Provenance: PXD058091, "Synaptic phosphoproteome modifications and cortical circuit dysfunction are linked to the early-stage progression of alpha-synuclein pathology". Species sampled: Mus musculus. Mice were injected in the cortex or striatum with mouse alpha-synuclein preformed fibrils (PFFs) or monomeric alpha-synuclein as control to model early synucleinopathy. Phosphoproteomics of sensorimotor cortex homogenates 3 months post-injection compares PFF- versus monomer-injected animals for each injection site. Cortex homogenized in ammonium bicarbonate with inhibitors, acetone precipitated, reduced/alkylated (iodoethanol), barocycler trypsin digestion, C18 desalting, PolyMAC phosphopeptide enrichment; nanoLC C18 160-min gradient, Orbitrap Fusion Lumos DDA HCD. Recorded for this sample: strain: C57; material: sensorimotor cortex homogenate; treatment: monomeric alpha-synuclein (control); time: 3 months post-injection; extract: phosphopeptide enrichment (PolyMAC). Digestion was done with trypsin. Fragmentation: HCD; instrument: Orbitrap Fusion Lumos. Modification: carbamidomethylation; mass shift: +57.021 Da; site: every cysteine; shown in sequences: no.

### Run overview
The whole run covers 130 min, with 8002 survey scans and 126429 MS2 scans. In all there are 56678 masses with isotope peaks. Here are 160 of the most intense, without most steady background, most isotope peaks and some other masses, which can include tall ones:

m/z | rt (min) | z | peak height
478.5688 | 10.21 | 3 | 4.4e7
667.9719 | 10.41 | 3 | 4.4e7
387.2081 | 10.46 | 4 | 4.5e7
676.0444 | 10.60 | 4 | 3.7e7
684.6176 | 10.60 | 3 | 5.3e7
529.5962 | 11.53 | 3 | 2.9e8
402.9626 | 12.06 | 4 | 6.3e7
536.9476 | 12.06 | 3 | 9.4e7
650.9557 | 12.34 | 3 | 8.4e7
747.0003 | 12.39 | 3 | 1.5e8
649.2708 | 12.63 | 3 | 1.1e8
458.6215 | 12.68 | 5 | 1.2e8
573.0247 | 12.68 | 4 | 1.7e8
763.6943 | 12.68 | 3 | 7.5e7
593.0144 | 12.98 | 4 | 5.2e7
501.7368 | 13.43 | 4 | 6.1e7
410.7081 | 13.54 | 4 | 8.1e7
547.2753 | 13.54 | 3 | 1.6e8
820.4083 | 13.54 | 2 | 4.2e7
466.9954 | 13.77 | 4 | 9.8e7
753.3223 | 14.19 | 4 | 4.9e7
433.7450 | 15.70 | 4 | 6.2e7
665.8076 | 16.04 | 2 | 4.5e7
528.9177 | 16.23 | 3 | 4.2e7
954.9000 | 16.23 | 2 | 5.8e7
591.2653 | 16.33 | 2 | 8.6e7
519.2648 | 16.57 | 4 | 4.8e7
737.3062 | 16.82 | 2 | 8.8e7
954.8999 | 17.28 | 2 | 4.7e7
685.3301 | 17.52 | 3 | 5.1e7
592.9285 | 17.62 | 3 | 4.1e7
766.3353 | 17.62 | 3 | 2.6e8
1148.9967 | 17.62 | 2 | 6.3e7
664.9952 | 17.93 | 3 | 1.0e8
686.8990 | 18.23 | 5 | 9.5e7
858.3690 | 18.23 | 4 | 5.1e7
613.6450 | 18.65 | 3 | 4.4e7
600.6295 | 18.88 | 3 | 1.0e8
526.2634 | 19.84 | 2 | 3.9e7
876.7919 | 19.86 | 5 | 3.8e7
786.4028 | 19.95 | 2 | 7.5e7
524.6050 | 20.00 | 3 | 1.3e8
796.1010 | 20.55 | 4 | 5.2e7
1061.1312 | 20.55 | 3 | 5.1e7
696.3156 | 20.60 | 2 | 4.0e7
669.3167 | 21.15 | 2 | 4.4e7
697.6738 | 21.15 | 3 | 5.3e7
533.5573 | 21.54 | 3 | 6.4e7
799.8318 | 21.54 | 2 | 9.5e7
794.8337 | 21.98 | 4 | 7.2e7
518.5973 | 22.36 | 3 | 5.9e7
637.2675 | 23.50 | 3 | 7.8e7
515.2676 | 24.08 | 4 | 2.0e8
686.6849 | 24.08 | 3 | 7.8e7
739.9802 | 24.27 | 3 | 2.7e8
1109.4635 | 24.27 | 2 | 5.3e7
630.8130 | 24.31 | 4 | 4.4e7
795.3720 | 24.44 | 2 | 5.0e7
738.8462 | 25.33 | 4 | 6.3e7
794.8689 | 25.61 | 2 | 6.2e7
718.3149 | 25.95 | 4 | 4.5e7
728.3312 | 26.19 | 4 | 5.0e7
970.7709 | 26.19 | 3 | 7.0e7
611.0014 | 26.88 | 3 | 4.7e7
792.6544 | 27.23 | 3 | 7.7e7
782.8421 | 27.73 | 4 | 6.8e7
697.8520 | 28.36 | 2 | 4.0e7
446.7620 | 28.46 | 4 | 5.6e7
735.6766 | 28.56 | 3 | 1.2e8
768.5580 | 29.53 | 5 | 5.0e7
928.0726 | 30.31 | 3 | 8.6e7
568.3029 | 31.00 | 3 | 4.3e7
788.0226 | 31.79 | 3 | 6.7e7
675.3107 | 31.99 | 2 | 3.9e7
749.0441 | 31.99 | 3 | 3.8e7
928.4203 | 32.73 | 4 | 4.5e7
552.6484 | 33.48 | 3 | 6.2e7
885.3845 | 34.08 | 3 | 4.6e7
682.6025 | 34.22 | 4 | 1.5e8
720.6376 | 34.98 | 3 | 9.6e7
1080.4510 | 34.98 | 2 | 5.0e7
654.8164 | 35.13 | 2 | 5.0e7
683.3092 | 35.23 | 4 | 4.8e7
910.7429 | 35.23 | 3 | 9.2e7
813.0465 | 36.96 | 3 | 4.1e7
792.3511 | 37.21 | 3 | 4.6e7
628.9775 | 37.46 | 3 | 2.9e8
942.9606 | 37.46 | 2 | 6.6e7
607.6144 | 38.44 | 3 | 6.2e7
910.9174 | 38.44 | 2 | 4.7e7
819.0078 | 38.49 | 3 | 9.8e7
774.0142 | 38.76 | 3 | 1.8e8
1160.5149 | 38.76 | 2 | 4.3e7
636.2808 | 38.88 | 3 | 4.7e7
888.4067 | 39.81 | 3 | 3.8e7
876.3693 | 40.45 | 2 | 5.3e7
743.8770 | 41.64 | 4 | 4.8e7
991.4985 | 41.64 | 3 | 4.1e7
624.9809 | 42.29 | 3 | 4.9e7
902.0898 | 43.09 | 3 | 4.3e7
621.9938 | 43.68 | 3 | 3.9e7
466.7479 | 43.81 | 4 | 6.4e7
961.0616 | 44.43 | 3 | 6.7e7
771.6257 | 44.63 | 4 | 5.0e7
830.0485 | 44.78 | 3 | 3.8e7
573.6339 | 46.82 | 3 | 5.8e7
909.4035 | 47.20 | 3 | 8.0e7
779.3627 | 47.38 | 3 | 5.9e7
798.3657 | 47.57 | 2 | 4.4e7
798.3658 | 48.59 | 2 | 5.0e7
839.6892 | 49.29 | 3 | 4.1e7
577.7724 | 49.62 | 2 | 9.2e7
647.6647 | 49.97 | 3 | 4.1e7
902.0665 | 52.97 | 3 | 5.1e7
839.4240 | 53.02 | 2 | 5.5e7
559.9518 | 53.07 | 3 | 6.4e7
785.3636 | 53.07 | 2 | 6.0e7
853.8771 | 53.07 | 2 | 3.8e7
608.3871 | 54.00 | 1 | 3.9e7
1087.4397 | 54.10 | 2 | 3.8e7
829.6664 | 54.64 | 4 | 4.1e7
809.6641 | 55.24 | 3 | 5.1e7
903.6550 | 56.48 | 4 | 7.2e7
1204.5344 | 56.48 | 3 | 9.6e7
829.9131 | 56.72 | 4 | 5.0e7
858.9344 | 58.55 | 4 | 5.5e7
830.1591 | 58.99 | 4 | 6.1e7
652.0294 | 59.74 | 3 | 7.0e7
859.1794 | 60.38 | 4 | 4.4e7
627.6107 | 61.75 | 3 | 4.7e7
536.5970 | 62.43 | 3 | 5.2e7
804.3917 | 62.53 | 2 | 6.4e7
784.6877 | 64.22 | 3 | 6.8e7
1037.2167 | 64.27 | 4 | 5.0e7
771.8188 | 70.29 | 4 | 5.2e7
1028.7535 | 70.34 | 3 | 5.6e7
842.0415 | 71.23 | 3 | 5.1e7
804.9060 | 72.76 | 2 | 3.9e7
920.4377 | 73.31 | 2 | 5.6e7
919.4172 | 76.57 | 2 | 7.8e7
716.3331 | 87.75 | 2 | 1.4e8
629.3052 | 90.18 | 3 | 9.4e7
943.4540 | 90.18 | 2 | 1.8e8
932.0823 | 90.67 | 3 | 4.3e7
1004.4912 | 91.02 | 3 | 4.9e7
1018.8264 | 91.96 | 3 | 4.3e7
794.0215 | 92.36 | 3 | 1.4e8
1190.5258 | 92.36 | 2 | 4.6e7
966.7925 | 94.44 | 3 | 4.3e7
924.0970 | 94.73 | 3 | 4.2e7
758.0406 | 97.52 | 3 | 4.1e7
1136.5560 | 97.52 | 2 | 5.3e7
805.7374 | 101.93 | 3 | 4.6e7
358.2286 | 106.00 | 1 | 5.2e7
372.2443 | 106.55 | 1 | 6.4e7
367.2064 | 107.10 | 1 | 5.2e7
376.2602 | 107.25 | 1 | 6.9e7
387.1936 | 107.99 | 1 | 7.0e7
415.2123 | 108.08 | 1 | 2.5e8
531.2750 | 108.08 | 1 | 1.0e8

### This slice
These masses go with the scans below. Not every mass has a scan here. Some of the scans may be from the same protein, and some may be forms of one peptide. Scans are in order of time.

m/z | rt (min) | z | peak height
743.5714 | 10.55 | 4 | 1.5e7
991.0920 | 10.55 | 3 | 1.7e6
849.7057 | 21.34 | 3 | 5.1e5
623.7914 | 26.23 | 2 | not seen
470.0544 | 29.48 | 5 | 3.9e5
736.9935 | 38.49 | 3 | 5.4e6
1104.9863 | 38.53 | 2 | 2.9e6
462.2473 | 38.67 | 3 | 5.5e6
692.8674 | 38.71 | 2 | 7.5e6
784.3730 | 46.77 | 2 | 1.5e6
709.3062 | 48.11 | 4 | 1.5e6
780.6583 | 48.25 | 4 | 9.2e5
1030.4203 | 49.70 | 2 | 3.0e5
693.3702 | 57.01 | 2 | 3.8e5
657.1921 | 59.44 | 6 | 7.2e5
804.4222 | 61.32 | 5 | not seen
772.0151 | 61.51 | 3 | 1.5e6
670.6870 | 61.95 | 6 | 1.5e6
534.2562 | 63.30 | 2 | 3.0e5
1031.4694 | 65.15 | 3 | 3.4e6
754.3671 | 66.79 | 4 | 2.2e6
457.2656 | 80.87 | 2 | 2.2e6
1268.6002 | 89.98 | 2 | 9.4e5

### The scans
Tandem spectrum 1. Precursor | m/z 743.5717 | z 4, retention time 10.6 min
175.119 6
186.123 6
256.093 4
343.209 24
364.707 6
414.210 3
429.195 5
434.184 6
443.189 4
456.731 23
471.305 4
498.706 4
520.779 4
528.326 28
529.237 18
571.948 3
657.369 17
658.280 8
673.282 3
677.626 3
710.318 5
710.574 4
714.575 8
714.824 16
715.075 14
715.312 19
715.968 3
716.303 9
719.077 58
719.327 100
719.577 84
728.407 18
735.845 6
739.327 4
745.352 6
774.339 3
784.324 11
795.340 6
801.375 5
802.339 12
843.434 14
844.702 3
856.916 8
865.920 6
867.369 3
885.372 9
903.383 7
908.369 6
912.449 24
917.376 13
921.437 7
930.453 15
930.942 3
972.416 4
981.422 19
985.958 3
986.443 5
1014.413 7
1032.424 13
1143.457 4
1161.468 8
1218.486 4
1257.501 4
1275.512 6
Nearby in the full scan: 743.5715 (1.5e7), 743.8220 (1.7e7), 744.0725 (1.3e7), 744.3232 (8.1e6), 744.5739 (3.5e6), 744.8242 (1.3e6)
Ranked matches:
  GERQGS(ph)SAGSSSSYGQHGSGSRQSLGHSR (prob. 15%)
  QQACS(ph)RRGTESCAAVGHPAAGSS(ph)PAAAR (prob. 10%)
  QQACSRRGTES(ph)CAAVGHPAAGSS(ph)PAAAR (prob. 10%)
  QQACSRRGT(ph)ESCAAVGHPAAGSS(ph)PAAAR (prob. 5%)
  something unlisted (prob. 60%)
Labelled peaks under the best match: 175.12 y_1, 571.95 y_16(3+), 986.44 b_11-98, 719.08 precursor-98(4+), 739.33 precursor-17(4+), 719.33 precursor-98(4+) iso1, 719.58 precursor-98(4+) iso2

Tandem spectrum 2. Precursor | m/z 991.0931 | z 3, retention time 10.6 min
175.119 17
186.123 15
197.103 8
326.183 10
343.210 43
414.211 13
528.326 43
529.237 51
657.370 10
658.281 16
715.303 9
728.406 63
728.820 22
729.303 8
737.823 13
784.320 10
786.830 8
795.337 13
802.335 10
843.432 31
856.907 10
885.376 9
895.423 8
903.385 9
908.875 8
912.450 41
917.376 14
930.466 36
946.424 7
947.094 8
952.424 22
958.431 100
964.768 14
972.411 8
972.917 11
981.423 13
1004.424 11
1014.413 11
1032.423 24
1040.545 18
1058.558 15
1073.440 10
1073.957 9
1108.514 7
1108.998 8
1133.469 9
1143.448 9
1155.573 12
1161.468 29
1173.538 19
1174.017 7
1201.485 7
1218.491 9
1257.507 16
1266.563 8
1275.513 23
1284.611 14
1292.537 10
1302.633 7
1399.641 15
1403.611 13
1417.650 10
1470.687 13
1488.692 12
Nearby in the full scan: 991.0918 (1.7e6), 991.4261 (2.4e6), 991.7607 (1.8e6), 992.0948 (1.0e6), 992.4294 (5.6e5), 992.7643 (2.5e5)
Ranked matches:
  QQACS(ph)RRGTESCAAVGHPAAGSS(ph)PAAAR (prob. 20%)
  QQACSRRGTES(ph)CAAVGHPAAGSS(ph)PAAAR (prob. 15%)
  QQACSRRGT(ph)ESCAAVGHPAAGSS(ph)PAAAR (prob. 10%)
  QQACS(ph)RRGTESCAAVGHPAAGS(ph)SPAAAR (prob. 5%)
  something unlisted (prob. 50%)
Source protein: DNA polymerase theta (Polq, Q3U1F8), if the peptide is right
Labelled peaks under the best match: 175.12 y_1, 1399.64 y_15, 1470.69 y_16, 1292.54 b_24(2+), 1403.61 b_12-98, 737.82 b_13-98(2+), 958.43 precursor-98(3+)

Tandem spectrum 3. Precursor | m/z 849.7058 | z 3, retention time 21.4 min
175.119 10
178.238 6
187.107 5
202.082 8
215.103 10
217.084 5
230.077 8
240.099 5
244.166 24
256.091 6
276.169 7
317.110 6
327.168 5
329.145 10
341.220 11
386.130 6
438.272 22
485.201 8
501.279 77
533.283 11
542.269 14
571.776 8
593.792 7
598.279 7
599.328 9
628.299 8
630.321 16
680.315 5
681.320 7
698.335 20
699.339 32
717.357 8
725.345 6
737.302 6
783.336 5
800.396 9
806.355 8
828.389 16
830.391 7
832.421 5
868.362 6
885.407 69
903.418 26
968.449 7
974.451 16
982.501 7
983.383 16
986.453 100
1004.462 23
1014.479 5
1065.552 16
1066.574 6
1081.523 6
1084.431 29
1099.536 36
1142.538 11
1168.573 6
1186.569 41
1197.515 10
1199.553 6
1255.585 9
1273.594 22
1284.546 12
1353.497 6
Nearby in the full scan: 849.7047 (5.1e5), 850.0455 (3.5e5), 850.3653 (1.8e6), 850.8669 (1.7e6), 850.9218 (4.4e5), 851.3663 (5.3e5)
Ranked matches:
  GSETGSETHES(ph)DLAPSDKEAPPPK at M+1 (prob. 25%)
  GSET(ph)GSETHESDLAPSDKEAPPPK at M+1 (prob. 15%)
  GS(ph)ETGSETHESDLAPSDKEAPPPK at M+1 (prob. 15%)
  GSETGS(ph)ETHESDLAPSDKEAPPPK at M+1 (prob. 10%)
  something unlisted (prob. 35%)
Source protein: Protein PRRC2A (Prrc2a, Q7TSC1), if the peptide is right
Labelled peaks under the best match: 244.17 y_2, 341.22 y_3, 438.27 y_4, 1065.55 y_10, 533.28 y_10(2+), 256.09 b_3-18

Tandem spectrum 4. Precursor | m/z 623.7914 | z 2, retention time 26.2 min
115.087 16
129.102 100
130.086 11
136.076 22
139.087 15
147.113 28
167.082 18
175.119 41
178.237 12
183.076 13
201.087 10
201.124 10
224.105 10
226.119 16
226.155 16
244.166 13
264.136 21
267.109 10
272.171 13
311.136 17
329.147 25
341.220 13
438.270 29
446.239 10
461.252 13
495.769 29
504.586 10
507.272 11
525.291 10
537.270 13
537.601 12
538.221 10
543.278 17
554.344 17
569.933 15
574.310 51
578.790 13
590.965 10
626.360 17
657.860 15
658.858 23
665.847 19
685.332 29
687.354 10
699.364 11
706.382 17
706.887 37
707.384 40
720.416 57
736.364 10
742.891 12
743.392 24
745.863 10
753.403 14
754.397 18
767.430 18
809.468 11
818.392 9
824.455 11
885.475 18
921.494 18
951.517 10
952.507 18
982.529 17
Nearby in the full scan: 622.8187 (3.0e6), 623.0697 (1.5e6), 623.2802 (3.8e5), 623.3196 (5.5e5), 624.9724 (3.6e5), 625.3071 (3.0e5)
Ranked matches:
  GTS(ph)PGSELPPPK (prob. 90%)
  GT(ph)SPGSELPPPK (prob. 5%)
Source protein: Protein PRRC2A (Prrc2a, Q7TSC1)
Labelled peaks under the best match: 147.11 y_1, 244.17 y_2, 341.22 y_3, 438.27 y_4, 767.43 y_7, 824.46 y_8, 921.49 y_9, 461.25 y_9(2+), 129.10 y_1-18, 130.09 y_1-17, 226.16 y_2-18, 495.77 y_10-98(2+)

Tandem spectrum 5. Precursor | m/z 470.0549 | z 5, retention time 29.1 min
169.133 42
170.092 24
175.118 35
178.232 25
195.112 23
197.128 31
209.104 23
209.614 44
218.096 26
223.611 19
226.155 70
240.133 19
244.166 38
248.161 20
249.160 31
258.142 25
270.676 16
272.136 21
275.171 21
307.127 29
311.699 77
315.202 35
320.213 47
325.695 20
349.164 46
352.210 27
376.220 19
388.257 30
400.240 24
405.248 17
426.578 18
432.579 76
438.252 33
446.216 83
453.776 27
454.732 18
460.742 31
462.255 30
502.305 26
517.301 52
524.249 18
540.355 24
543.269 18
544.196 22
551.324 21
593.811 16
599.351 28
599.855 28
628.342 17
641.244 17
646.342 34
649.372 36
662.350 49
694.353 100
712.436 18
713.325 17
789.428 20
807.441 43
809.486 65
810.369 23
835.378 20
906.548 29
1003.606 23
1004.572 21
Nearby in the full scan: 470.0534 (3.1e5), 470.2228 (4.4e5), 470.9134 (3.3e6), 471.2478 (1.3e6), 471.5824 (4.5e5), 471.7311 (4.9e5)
Ranked matches:
  AHGT(ph)PPPVSPKPPPPPTAPKPAK (prob. 95%)
Source protein: Caskin-1 (Caskin1, Q6P9K8)
Labelled peaks: 315.20 y_3, 540.36 y_5, 270.68 y_5(2+), 712.44 y_7, 809.49 y_8, 405.25 y_8(2+), 906.55 y_9, 453.78 y_9(2+), 1003.61 y_10, 502.31 y_10(2+), 599.35 y_12(2+), 209.10 b_2, 544.20 b_5, 641.24 b_6, 349.16 b_4-98, 446.22 b_5-98, 223.61 b_5-98(2+), 543.27 b_6-98, 272.14 b_6-98(2+), 599.86 y_12(2+) iso1

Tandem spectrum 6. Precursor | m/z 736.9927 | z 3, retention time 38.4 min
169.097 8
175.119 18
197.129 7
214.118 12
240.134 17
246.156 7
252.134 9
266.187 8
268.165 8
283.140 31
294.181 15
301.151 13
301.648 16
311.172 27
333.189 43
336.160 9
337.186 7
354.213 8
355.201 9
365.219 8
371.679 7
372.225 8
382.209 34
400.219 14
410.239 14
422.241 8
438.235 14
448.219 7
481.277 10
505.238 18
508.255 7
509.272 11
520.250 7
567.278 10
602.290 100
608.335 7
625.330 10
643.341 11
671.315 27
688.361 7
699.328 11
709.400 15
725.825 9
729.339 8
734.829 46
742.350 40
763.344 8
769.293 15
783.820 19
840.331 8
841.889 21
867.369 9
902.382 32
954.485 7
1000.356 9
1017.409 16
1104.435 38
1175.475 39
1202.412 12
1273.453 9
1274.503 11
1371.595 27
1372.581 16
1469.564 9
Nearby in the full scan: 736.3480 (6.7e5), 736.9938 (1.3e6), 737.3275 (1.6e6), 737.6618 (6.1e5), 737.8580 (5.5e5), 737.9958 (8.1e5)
Ranked matches:
  AAASVVSGPPVASDCAS(ph)PGDSAR (prob. 99%)
Source protein: Caskin-1 (Caskin1, Q6P9K8)
Labelled peaks: 175.12 y_1, 246.16 y_2, 333.19 y_3, 448.22 y_4, 505.24 y_5, 602.29 y_6, 301.65 y_6(2+), 769.29 y_7, 840.33 y_8, 1000.36 y_9, 1202.41 y_11, 1273.45 y_12, 1469.56 y_14, 783.82 y_15(2+), 214.12 b_3, 301.15 b_4, 400.22 b_5, 643.34 b_8, 671.32 y_7-98, 336.16 y_7-98(2+), 742.35 y_8-98, 371.68 y_8-98(2+), 902.38 y_9-98, 1017.41 y_10-98, 1104.44 y_11-98, 1175.48 y_12-98, 1371.60 y_14-98, 734.83 y_15-98(2+), 763.34 y_16-98(2+), 283.14 b_4-18, 382.21 b_5-18, 481.28 b_6-18, 625.33 b_8-18, 372.23 a_5, 197.13 int(PV), 252.13 int(GPP), 268.17 int(PVA), 294.18 int(PPV), 355.20 int(PVAS), 365.22 int(PPVA), 567.28 int(PPVASD)

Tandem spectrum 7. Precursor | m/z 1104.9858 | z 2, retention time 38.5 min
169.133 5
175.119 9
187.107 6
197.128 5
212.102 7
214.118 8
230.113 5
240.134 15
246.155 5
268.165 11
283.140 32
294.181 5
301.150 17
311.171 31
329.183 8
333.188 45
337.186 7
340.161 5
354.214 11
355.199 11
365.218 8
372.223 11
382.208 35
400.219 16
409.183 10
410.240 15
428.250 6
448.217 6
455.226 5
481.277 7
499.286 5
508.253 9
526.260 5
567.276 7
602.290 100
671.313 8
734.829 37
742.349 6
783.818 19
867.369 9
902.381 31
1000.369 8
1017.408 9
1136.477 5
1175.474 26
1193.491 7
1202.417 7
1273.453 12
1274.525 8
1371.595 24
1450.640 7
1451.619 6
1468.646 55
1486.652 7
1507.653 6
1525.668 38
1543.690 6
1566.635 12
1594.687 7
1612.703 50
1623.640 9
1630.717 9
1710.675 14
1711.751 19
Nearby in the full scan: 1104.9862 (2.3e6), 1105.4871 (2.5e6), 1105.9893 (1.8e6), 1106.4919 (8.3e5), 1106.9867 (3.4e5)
Same neutral mass as scan 6, at another charge and at about the same time. Recurring here: that scan's y_2, y_3, y_4, y_6, y_9, y_11, y_12 and y_15(2+).
Ranked matches:
  AAASVVSGPPVASDCAS(ph)PGDSAR (prob. 99%)
Source protein: Caskin-1 (Caskin1, Q6P9K8)
Labelled peaks: 175.12 y_1, 246.16 y_2, 333.19 y_3, 448.22 y_4, 602.29 y_6, 1000.37 y_9, 1202.42 y_11, 1273.45 y_12, 1566.64 y_15, 783.82 y_15(2+), 1623.64 y_16, 1710.68 y_17, 214.12 b_3, 301.15 b_4, 400.22 b_5, 499.29 b_6, 671.31 y_7-98, 742.35 y_8-98, 902.38 y_9-98, 1017.41 y_10-98, 1175.47 y_12-98, 1371.60 y_14-98, 1468.65 y_15-98, 734.83 y_15-98(2+), 1525.67 y_16-98, 1612.70 y_17-98, 1711.75 y_18-98, 283.14 b_4-18, 382.21 b_5-18, 481.28 b_6-18, 372.22 a_5, 169.13 int(PV-28), 187.11 int(SV), 197.13 int(PV), 212.10 int(AAS-18), 230.11 int(AAS), 268.17 int(PVA), 294.18 int(PPV), 329.18 int(AASV), 355.20 int(PVAS), 365.22 int(PPVA), 567.28 int(PPVASD)

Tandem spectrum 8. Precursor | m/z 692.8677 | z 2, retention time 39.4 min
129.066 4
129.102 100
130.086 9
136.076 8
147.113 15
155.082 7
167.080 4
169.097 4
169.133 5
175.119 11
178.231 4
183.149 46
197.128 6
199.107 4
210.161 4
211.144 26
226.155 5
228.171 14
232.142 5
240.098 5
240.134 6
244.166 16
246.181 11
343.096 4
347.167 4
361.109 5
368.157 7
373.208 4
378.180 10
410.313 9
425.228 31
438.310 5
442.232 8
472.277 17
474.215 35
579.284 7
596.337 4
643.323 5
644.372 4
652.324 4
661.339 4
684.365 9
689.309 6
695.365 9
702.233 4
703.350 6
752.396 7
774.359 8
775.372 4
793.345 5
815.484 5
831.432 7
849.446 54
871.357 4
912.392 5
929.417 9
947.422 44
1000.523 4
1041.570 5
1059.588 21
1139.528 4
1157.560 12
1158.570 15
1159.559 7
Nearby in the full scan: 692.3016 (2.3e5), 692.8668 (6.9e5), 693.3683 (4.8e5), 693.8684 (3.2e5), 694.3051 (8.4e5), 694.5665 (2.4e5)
Ranked matches:
  KVPLPGPGS(ph)PEVK (prob. 99%)
Source protein: Caskin-1 (Caskin1, Q6P9K8)
Labelled peaks: 147.11 y_1, 246.18 y_2, 472.28 y_4, 793.35 y_7, 947.42 y_9, 474.22 y_9(2+), 1157.56 y_11, 579.28 y_11(2+), 228.17 b_2, 438.31 b_4, 129.10 y_1-18, 130.09 y_1-17, 695.37 y_7-98, 752.40 y_8-98, 849.45 y_9-98, 929.42 y_9-18, 425.23 y_9-98(2+), 1059.59 y_11-98, 210.16 b_2-18, 211.14 b_2-17, 815.48 b_9-98, 1041.57 b_11-98, 410.31 a_4, 155.08 int(PG), 169.13 int(VP-28), 197.13 int(VP), 1158.57 y_11 iso1

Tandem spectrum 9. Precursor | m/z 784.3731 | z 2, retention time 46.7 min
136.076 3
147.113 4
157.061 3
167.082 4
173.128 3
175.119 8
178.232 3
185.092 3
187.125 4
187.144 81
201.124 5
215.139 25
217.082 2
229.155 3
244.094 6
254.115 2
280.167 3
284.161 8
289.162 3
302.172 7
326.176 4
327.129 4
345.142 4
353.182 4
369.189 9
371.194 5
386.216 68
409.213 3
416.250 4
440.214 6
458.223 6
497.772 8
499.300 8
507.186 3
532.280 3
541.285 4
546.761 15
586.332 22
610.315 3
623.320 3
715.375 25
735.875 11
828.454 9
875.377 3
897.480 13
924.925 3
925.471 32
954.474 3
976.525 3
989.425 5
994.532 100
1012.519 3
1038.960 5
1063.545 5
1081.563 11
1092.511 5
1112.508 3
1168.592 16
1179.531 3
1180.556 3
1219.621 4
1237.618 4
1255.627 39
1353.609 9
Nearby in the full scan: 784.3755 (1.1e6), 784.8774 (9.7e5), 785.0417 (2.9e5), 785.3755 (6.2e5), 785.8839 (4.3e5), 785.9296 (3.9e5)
Ranked matches:
  TISSSPS(ph)IESLPGGR (prob. 99%)
Source protein: TBC1 domain family member 5 (Tbc1d5, Q80XQ2)
Labelled peaks: 175.12 y_1, 289.16 y_3, 386.22 y_4, 499.30 y_5, 586.33 y_6, 715.38 y_7, 828.45 y_8, 1092.51 y_10, 546.76 y_10(2+), 1353.61 y_13, 215.14 b_2, 302.17 b_3, 369.19 y_4-17, 897.48 y_9-98, 994.53 y_10-98, 497.77 y_10-98(2+), 1081.56 y_11-98, 541.29 y_11-98(2+), 1168.59 y_12-98, 1255.63 y_13-98, 284.16 b_3-18, 371.19 b_4-18, 458.22 b_5-18, 187.14 a_2, 167.08 int(SP-18), 173.13 int(IS-28), 185.09 int(SP), 201.12 int(IS), 217.08 int(ES), 507.19 int(PS(ph)IE)

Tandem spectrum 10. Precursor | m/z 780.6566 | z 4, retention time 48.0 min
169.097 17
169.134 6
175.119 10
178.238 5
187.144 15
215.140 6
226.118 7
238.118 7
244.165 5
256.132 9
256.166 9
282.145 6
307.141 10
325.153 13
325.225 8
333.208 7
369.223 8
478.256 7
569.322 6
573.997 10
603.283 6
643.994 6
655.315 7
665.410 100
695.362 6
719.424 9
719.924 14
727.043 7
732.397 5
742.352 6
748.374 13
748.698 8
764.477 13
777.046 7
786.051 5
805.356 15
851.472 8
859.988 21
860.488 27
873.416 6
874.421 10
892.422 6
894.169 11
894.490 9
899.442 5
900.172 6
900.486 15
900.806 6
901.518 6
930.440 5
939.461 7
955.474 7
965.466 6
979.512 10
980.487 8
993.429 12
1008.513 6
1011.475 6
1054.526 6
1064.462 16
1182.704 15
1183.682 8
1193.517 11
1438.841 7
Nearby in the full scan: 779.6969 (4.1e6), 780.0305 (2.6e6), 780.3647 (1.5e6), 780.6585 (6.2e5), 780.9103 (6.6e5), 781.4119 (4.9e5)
Ranked matches:
  PASS(ph)PPSQSASPVKPPSPGTPALHVPAKPPR (prob. 45%)
  PASSPPSQSAS(ph)PVKPPSPGTPALHVPAKPPR (prob. 20%)
  PASSPPSQS(ph)ASPVKPPSPGTPALHVPAKPPR (prob. 10%)
  PASSPPS(ph)QSASPVKPPSPGTPALHVPAKPPR (prob. 10%)
  something unlisted (prob. 15%)
Source protein: Caskin-1 (Caskin1, Q6P9K8)
Labelled peaks under the best match: 175.12 y_1, 369.22 y_3, 665.41 y_6, 333.21 y_6(2+), 764.48 y_7, 1182.70 y_11, 719.42 y_14(2+), 859.99 y_17(2+), 169.10 b_2, 256.13 b_3, 786.05 b_24(3+), 851.47 y_17-17(2+), 238.12 b_3-18, 325.15 b_4-98, 892.42 b_10-98, 282.15 int(PPS), 325.23 int(PVK), 719.92 y_14(2+) iso1, 860.49 y_17(2+) iso1

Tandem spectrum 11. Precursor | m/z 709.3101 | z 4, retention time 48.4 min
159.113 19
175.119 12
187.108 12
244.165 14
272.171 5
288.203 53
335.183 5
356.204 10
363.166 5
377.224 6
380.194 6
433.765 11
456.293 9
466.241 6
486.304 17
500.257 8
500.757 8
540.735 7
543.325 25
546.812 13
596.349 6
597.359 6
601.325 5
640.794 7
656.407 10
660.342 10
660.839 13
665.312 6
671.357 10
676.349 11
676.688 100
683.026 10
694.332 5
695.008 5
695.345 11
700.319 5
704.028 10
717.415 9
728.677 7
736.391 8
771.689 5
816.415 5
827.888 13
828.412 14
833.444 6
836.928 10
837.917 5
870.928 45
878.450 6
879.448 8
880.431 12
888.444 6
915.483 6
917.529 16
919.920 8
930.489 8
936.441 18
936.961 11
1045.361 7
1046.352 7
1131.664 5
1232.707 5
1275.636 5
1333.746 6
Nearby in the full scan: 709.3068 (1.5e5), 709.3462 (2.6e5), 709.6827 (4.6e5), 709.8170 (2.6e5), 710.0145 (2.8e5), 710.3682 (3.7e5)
Ranked matches:
  QNSLEY(ph)M(ox)DQNDDRLKSEADTLPR (prob. 55%)
  QNS(ph)LEYM(ox)DQNDDRLKSEADTLPR (prob. 35%)
Source protein: Hepatic and glial cell adhesion molecule (Hepacam, Q640R3)
Labelled peaks under the best match: 175.12 y_1, 272.17 y_2, 486.30 y_4, 601.33 y_5, 888.44 y_8, 879.45 y_15(2+), 936.96 y_16(2+), 500.26 y_9-17(2+), 870.93 y_15-17(2+), 500.76 y_9-17(2+) iso1

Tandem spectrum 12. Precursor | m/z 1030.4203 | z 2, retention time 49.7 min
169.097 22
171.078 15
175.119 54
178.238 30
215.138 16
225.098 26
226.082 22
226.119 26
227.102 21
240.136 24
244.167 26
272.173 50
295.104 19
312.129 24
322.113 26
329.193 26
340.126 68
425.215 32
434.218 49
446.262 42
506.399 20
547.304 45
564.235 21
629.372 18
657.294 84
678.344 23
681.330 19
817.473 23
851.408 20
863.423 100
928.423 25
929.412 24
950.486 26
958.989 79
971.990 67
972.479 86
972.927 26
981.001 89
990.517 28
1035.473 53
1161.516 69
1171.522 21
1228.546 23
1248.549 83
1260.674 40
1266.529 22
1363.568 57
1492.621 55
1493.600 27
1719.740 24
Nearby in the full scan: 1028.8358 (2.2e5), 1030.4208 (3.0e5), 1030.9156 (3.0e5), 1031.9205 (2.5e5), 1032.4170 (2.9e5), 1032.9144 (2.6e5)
Ranked matches:
  QNGGLEDSGS(ph)GDGQMLCVR (prob. 95%)
  QNGGLEDS(ph)GSGDGQMLCVR (prob. 5%)
Source protein: A-type voltage-gated potassium channel KCND1 (Kcnd1, Q03719)
Labelled peaks under the best match: 175.12 y_1, 434.22 y_3, 547.30 y_4, 678.34 y_5, 863.42 y_7, 1035.47 y_9, 1161.52 y_11-98, 1248.55 y_12-98, 1363.57 y_13-98, 1492.62 y_14-98, 1719.74 y_17-98, 225.10 b_2-18, 226.08 b_2-17, 340.13 b_4-17

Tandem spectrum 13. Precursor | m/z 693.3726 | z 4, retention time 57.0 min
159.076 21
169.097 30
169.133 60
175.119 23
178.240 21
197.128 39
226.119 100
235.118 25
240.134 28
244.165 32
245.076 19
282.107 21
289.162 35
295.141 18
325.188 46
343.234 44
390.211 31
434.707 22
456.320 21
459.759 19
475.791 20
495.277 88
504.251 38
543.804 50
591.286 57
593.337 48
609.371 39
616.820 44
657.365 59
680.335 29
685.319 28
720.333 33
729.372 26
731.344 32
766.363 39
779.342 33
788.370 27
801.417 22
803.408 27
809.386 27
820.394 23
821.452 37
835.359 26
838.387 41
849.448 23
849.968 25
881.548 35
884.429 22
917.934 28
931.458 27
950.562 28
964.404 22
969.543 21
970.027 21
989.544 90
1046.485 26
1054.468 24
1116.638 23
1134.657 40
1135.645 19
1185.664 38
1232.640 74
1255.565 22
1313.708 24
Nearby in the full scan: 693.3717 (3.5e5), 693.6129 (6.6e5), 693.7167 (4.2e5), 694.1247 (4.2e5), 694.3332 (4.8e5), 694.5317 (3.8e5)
Ranked matches:
  KLLEHAEPAPVQPQPSS(ph)PQTVLPVK (prob. 90%)
Source protein: Ubiquitin-protein ligase E3B (Ube3b, Q9ES34)
Labelled peaks: 343.23 y_3, 456.32 y_4, 881.55 y_8, 1232.64 y_11, 616.82 y_11(2+), 729.37 y_13(2+), 821.45 b_7, 459.76 b_8(2+), 989.54 b_9, 495.28 b_9(2+), 543.80 b_10(2+), 1185.66 b_11, 593.34 b_11(2+), 657.37 b_12(2+), 950.56 y_9-98, 475.79 y_9-98(2+), 1134.66 y_11-98, 169.13 b_3-18(2+), 325.19 int(PVQ)

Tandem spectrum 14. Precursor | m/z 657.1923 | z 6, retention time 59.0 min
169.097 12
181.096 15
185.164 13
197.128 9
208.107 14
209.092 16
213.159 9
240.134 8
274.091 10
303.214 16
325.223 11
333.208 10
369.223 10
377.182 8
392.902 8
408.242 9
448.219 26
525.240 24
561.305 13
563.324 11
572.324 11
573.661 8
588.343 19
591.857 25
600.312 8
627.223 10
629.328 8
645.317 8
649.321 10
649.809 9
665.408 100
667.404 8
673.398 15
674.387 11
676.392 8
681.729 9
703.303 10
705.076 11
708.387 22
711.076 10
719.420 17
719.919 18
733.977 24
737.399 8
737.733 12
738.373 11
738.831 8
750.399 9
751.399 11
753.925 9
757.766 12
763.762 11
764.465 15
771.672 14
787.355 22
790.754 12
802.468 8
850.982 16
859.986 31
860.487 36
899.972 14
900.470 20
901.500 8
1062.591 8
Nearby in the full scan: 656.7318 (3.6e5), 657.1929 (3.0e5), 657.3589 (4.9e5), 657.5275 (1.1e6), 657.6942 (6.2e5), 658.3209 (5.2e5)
Ranked matches:
  QPPAALIKPASSPPSQSASPVKPPS(ph)PGTPALHVPAKPPR (prob. 50%)
  something unlisted (prob. 50%)
Source protein: Caskin-1 (Caskin1, Q6P9K8), if the peptide is right
Labelled peaks: 369.22 y_3, 665.41 y_6, 333.21 y_6(2+), 591.86 y_11(2+), 719.42 y_14(2+), 899.97 y_17(2+), 600.31 y_17(3+), 708.39 y_20(3+), 737.40 y_21(3+), 753.93 y_15-98(2+), 850.98 y_17-98(2+), 208.11 b_2-18, 209.09 b_2-17, 377.18 b_4-17, 448.22 b_5-17, 561.31 b_6-17, 673.40 b_7-18, 674.39 b_7-17, 572.32 b_12-18(2+), 169.10 int(PA), 197.13 int(PV), 240.13 int(PAA), 325.22 int(PVK), 719.92 y_14(2+) iso1, 737.73 y_21(3+) iso1, 900.47 y_17(2+) iso1

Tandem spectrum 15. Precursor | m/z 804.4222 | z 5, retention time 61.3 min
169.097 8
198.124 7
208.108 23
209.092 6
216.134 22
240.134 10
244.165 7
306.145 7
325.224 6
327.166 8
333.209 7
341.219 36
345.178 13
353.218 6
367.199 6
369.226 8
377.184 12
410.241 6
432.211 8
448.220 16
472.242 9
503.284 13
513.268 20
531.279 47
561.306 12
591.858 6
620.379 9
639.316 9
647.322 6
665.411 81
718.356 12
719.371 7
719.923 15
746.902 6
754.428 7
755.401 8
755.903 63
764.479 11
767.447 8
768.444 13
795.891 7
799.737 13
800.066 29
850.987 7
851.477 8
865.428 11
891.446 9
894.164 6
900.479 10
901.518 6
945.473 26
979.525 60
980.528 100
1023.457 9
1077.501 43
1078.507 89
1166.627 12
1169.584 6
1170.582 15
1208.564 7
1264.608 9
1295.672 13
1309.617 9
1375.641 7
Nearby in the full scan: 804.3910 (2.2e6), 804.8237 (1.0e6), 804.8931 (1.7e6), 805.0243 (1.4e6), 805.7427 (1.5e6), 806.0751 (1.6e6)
Ranked matches:
  QPPAALIKPASS(ph)PPSQSASPVKPPS(ph)PGTPALHVPAKPPR (prob. 15%)
  QPPAALIKPASS(ph)PPSQSASPVKPPSPGT(ph)PALHVPAKPPR (prob. 15%)
  QPPAALIKPASSPPSQSAS(ph)PVKPPS(ph)PGTPALHVPAKPPR (prob. 5%)
  QPPAALIKPASSPPSQSAS(ph)PVKPPSPGT(ph)PALHVPAKPPR (prob. 5%)
  something unlisted (prob. 60%)
Source protein: Caskin-1 (Caskin1, Q6P9K8), if the peptide is right
Labelled peaks under the best match: 369.23 y_3, 665.41 y_6, 333.21 y_6(2+), 764.48 y_7, 591.86 y_11(2+), 850.99 y_17-98(2+), 208.11 b_2-18, 209.09 b_2-17, 306.15 b_3-17, 377.18 b_4-17, 448.22 b_5-17, 561.31 b_6-17, 198.12 a_2

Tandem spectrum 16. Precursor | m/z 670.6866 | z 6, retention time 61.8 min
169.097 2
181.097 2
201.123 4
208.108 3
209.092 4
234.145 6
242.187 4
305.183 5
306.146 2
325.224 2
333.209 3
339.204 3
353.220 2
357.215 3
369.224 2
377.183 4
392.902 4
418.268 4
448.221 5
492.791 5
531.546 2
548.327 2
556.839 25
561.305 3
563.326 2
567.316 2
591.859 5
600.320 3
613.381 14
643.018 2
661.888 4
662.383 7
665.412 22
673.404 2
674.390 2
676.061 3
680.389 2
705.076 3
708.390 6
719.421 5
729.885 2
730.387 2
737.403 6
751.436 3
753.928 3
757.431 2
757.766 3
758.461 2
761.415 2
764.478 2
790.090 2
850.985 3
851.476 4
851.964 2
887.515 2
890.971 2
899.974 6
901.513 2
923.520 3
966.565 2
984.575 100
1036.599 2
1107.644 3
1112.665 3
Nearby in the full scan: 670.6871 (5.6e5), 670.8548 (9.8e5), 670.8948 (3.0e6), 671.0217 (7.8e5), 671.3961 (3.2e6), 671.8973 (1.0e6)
Ranked matches:
  QPPAALIKPASS(ph)PPSQSASPVKPPS(ph)PGTPALHVPAKPPR at M+1 (prob. 30%)
  QPPAALIKPASSPPSQSAS(ph)PVKPPS(ph)PGTPALHVPAKPPR at M+1 (prob. 25%)
  QPPAALIKPAS(ph)SPPSQSASPVKPPS(ph)PGTPALHVPAKPPR at M+1 (prob. 5%)
  QPPAALIKPASSPPSQS(ph)ASPVKPPS(ph)PGTPALHVPAKPPR at M+1 (prob. 5%)
  something unlisted (prob. 35%)
Source protein: Caskin-1 (Caskin1, Q6P9K8), if the peptide is right
Labelled peaks under the best match: 369.22 y_3, 665.41 y_6, 333.21 y_6(2+), 764.48 y_7, 591.86 y_11(2+), 719.42 y_14(2+), 899.97 y_17(2+), 600.32 y_17(3+), 643.02 y_18(3+), 708.39 y_20(3+), 737.40 y_21(3+), 790.09 y_23(3+), 661.89 y_13-18(2+), 662.38 y_13-17(2+), 753.93 y_15-98(2+), 850.99 y_17-98(2+), 890.97 y_17-18(2+), 208.11 b_2-18, 209.09 b_2-17, 306.15 b_3-17, 377.18 b_4-17, 448.22 b_5-17, 561.31 b_6-17, 673.40 b_7-18, 674.39 b_7-17, 325.22 int(PVK), 353.22 int(PAAL)

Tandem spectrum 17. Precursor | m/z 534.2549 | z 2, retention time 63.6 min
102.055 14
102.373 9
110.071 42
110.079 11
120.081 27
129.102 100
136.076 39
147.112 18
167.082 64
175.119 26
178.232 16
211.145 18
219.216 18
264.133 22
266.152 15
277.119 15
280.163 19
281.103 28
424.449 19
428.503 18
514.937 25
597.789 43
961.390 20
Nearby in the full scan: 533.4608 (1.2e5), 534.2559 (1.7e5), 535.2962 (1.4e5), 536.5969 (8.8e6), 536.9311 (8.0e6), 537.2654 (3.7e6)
Ranked matches: no peptide assigned

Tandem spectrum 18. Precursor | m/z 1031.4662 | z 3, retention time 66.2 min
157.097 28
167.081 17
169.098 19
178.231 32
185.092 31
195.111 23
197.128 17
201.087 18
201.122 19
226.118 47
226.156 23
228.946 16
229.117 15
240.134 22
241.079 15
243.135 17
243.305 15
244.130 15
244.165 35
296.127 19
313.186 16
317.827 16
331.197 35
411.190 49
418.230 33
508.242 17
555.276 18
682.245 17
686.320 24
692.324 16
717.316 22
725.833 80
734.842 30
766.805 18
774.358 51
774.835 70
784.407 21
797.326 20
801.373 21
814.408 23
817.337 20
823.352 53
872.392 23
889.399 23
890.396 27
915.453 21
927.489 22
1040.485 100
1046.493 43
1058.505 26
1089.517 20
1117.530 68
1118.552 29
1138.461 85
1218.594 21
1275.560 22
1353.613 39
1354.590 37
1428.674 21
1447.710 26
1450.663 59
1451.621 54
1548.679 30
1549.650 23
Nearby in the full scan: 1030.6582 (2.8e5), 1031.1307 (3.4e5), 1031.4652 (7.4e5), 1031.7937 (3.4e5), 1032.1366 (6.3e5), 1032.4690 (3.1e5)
Ranked matches:
  KTPQSLEMMAIESPPPSEPAAAECQS(ph)PK at M+1 (prob. 90%)
Source protein: Caskin-1 (Caskin1, Q6P9K8)
Labelled peaks: 244.17 y_2, 1138.46 y_10, 774.84 y_14(2+), 823.35 y_15(2+), 1275.56 y_23(2+), 784.41 b_7, 915.45 b_8, 1046.49 b_9, 1117.53 b_10, 226.16 y_2-18, 313.19 y_3-98, 157.10 y_3-98(2+), 872.39 y_8-98, 1040.49 y_10-98, 1353.61 y_13-98, 1450.66 y_14-98, 725.83 y_14-98(2+), 774.36 y_15-98(2+), 1428.67 b_13-18, 167.08 int(SP-18), 169.10 int(PA), 185.09 int(SP), 195.11 int(PP), 201.09 int(AE), 201.12 int(SL), 226.12 int(PQ), 240.13 int(PAA), 243.14 int(LE), 411.19 int(ESPP), 508.24 int(PPPSE), 555.28 int(PQSLE), 686.32 int(PQSLEM)

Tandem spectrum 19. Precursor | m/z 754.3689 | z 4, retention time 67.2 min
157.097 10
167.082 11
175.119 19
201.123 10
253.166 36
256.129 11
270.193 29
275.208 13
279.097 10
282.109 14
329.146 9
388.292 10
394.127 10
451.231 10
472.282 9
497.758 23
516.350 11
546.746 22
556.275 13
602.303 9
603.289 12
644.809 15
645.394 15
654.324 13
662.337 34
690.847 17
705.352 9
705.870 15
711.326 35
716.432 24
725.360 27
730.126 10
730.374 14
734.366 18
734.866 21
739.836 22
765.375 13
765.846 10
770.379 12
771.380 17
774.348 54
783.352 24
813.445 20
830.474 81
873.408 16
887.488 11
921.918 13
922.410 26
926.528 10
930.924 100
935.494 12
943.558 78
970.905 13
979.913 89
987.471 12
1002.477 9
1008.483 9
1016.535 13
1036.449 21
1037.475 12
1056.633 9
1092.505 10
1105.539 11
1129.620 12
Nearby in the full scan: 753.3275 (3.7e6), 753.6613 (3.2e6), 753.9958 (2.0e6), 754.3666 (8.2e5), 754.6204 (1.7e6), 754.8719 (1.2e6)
Ranked matches:
  LRPS(ph)RSAEDLTDGSYDDILNAEQLKK (prob. 50%)
  LRPSRS(ph)AEDLTDGSYDDILNAEQLKK (prob. 45%)
Source protein: Armadillo repeat-containing protein 10 (Armc10, Q9D0L7)
Labelled peaks under the best match: 275.21 y_2, 388.29 y_3, 516.35 y_4, 645.39 y_5, 716.43 y_6, 830.47 y_7, 943.56 y_8, 472.28 y_8(2+), 1056.63 y_9, 270.19 b_2, 546.75 b_9(2+), 603.29 b_10(2+), 711.33 b_12(2+), 739.84 b_13(2+), 783.35 b_14(2+), 979.91 b_17(2+), 1036.45 b_18(2+), 813.45 y_7-17, 926.53 y_8-17, 253.17 b_2-17, 175.12 b_3-18(2+), 497.76 b_9-98(2+), 644.81 b_11-18(2+), 662.34 b_12-98(2+), 690.85 b_13-98(2+), 734.37 b_14-98(2+), 774.35 b_14-18(2+), 873.41 b_16-98(2+), 930.92 b_17-98(2+), 970.91 b_17-18(2+), 987.47 b_18-98(2+), 279.10 int(YD), 329.15 int(AEQ), 394.13 int(YDD), 734.87 b_14-98(2+) iso1

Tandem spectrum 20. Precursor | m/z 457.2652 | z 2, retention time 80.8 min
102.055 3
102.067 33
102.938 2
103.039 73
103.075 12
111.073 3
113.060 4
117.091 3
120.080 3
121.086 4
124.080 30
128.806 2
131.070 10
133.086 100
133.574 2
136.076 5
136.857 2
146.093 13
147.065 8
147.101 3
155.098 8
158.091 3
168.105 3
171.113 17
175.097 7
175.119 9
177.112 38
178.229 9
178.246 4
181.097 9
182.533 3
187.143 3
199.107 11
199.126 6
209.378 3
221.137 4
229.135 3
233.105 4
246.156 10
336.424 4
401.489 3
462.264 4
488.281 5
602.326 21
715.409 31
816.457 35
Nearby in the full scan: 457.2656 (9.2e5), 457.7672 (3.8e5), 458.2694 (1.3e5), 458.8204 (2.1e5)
Ranked matches:
  TPLSPSRR (prob. 90%)
Source protein: SPATA31 subfamily H, pseudogene 1 (Spata31h-ps1, A0ABA7IXD6)
Labelled peaks: 175.12 y_1, 602.33 y_5, 715.41 y_6, 199.11 b_2, 158.09 y_1-17, 181.10 b_2-18, 171.11 a_2

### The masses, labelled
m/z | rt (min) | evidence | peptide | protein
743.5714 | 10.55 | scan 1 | GERQGS(ph)SAGSSSSYGQHGSGSRQSLGHSR (only a guess) | -
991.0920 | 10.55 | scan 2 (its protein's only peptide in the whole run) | QQACS(ph)RRGTESCAAVGHPAAGSS(ph)PAAAR (only a guess) | Polq, if the peptide is right (rests on one peptide)
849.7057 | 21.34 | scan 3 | GSETGSETHES(ph)DLAPSDKEAPPPK at M+1 (only a guess) | Prrc2a, if the peptide is right
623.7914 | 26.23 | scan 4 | GTS(ph)PGSELPPPK (site uncertain) | Prrc2a
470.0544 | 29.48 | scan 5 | AHGT(ph)PPPVSPKPPPPPTAPKPAK | Caskin1
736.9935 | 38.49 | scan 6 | AAASVVSGPPVASDCAS(ph)PGDSAR | Caskin1
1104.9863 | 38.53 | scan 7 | AAASVVSGPPVASDCAS(ph)PGDSAR | Caskin1
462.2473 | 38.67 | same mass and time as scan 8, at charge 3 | KVPLPGPGS(ph)PEVK | Caskin1
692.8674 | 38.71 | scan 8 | KVPLPGPGS(ph)PEVK | Caskin1
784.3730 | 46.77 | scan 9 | TISSSPS(ph)IESLPGGR | Tbc1d5
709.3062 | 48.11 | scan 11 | QNSLEY(ph)M(ox)DQNDDRLKSEADTLPR (site uncertain) | Hepacam
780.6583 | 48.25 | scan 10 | PASS(ph)PPSQSASPVKPPSPGTPALHVPAKPPR (site uncertain) | Caskin1
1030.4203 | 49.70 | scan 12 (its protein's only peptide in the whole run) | QNGGLEDSGS(ph)GDGQMLCVR (site uncertain) | Kcnd1 (rests on one peptide)
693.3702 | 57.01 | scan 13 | KLLEHAEPAPVQPQPSS(ph)PQTVLPVK | Ube3b
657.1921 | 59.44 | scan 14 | QPPAALIKPASSPPSQSASPVKPPS(ph)PGTPALHVPAKPPR (uncertain) | Caskin1, if the peptide is right
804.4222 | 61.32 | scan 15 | QPPAALIKPASS(ph)PPSQSASPVKPPS(ph)PGTPALHVPAKPPR (only a guess) | Caskin1, if the peptide is right
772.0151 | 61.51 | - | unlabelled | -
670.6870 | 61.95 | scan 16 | QPPAALIKPASS(ph)PPSQSASPVKPPS(ph)PGTPALHVPAKPPR at M+1 (only a guess) | Caskin1, if the peptide is right
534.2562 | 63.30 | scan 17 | unlabelled | -
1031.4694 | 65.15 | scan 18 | KTPQSLEMMAIESPPPSEPAAAECQS(ph)PK at M+1 | Caskin1
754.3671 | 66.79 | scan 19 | LRPS(ph)RSAEDLTDGSYDDILNAEQLKK (site uncertain) | Armc10
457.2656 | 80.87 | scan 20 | TPLSPSRR | Spata31h-ps1
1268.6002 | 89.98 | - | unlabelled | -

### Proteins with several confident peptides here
- Scans 5, 6, 7, 8, 10 and 18: 5 peptides of Caskin-1 (Caskin1, Q6P9K8). These scans cover residues 625-652, 1251-1263, 1265-1287 and 1316-1369 of its 1431 residues. Scans 14, 15 and 16 may belong here too.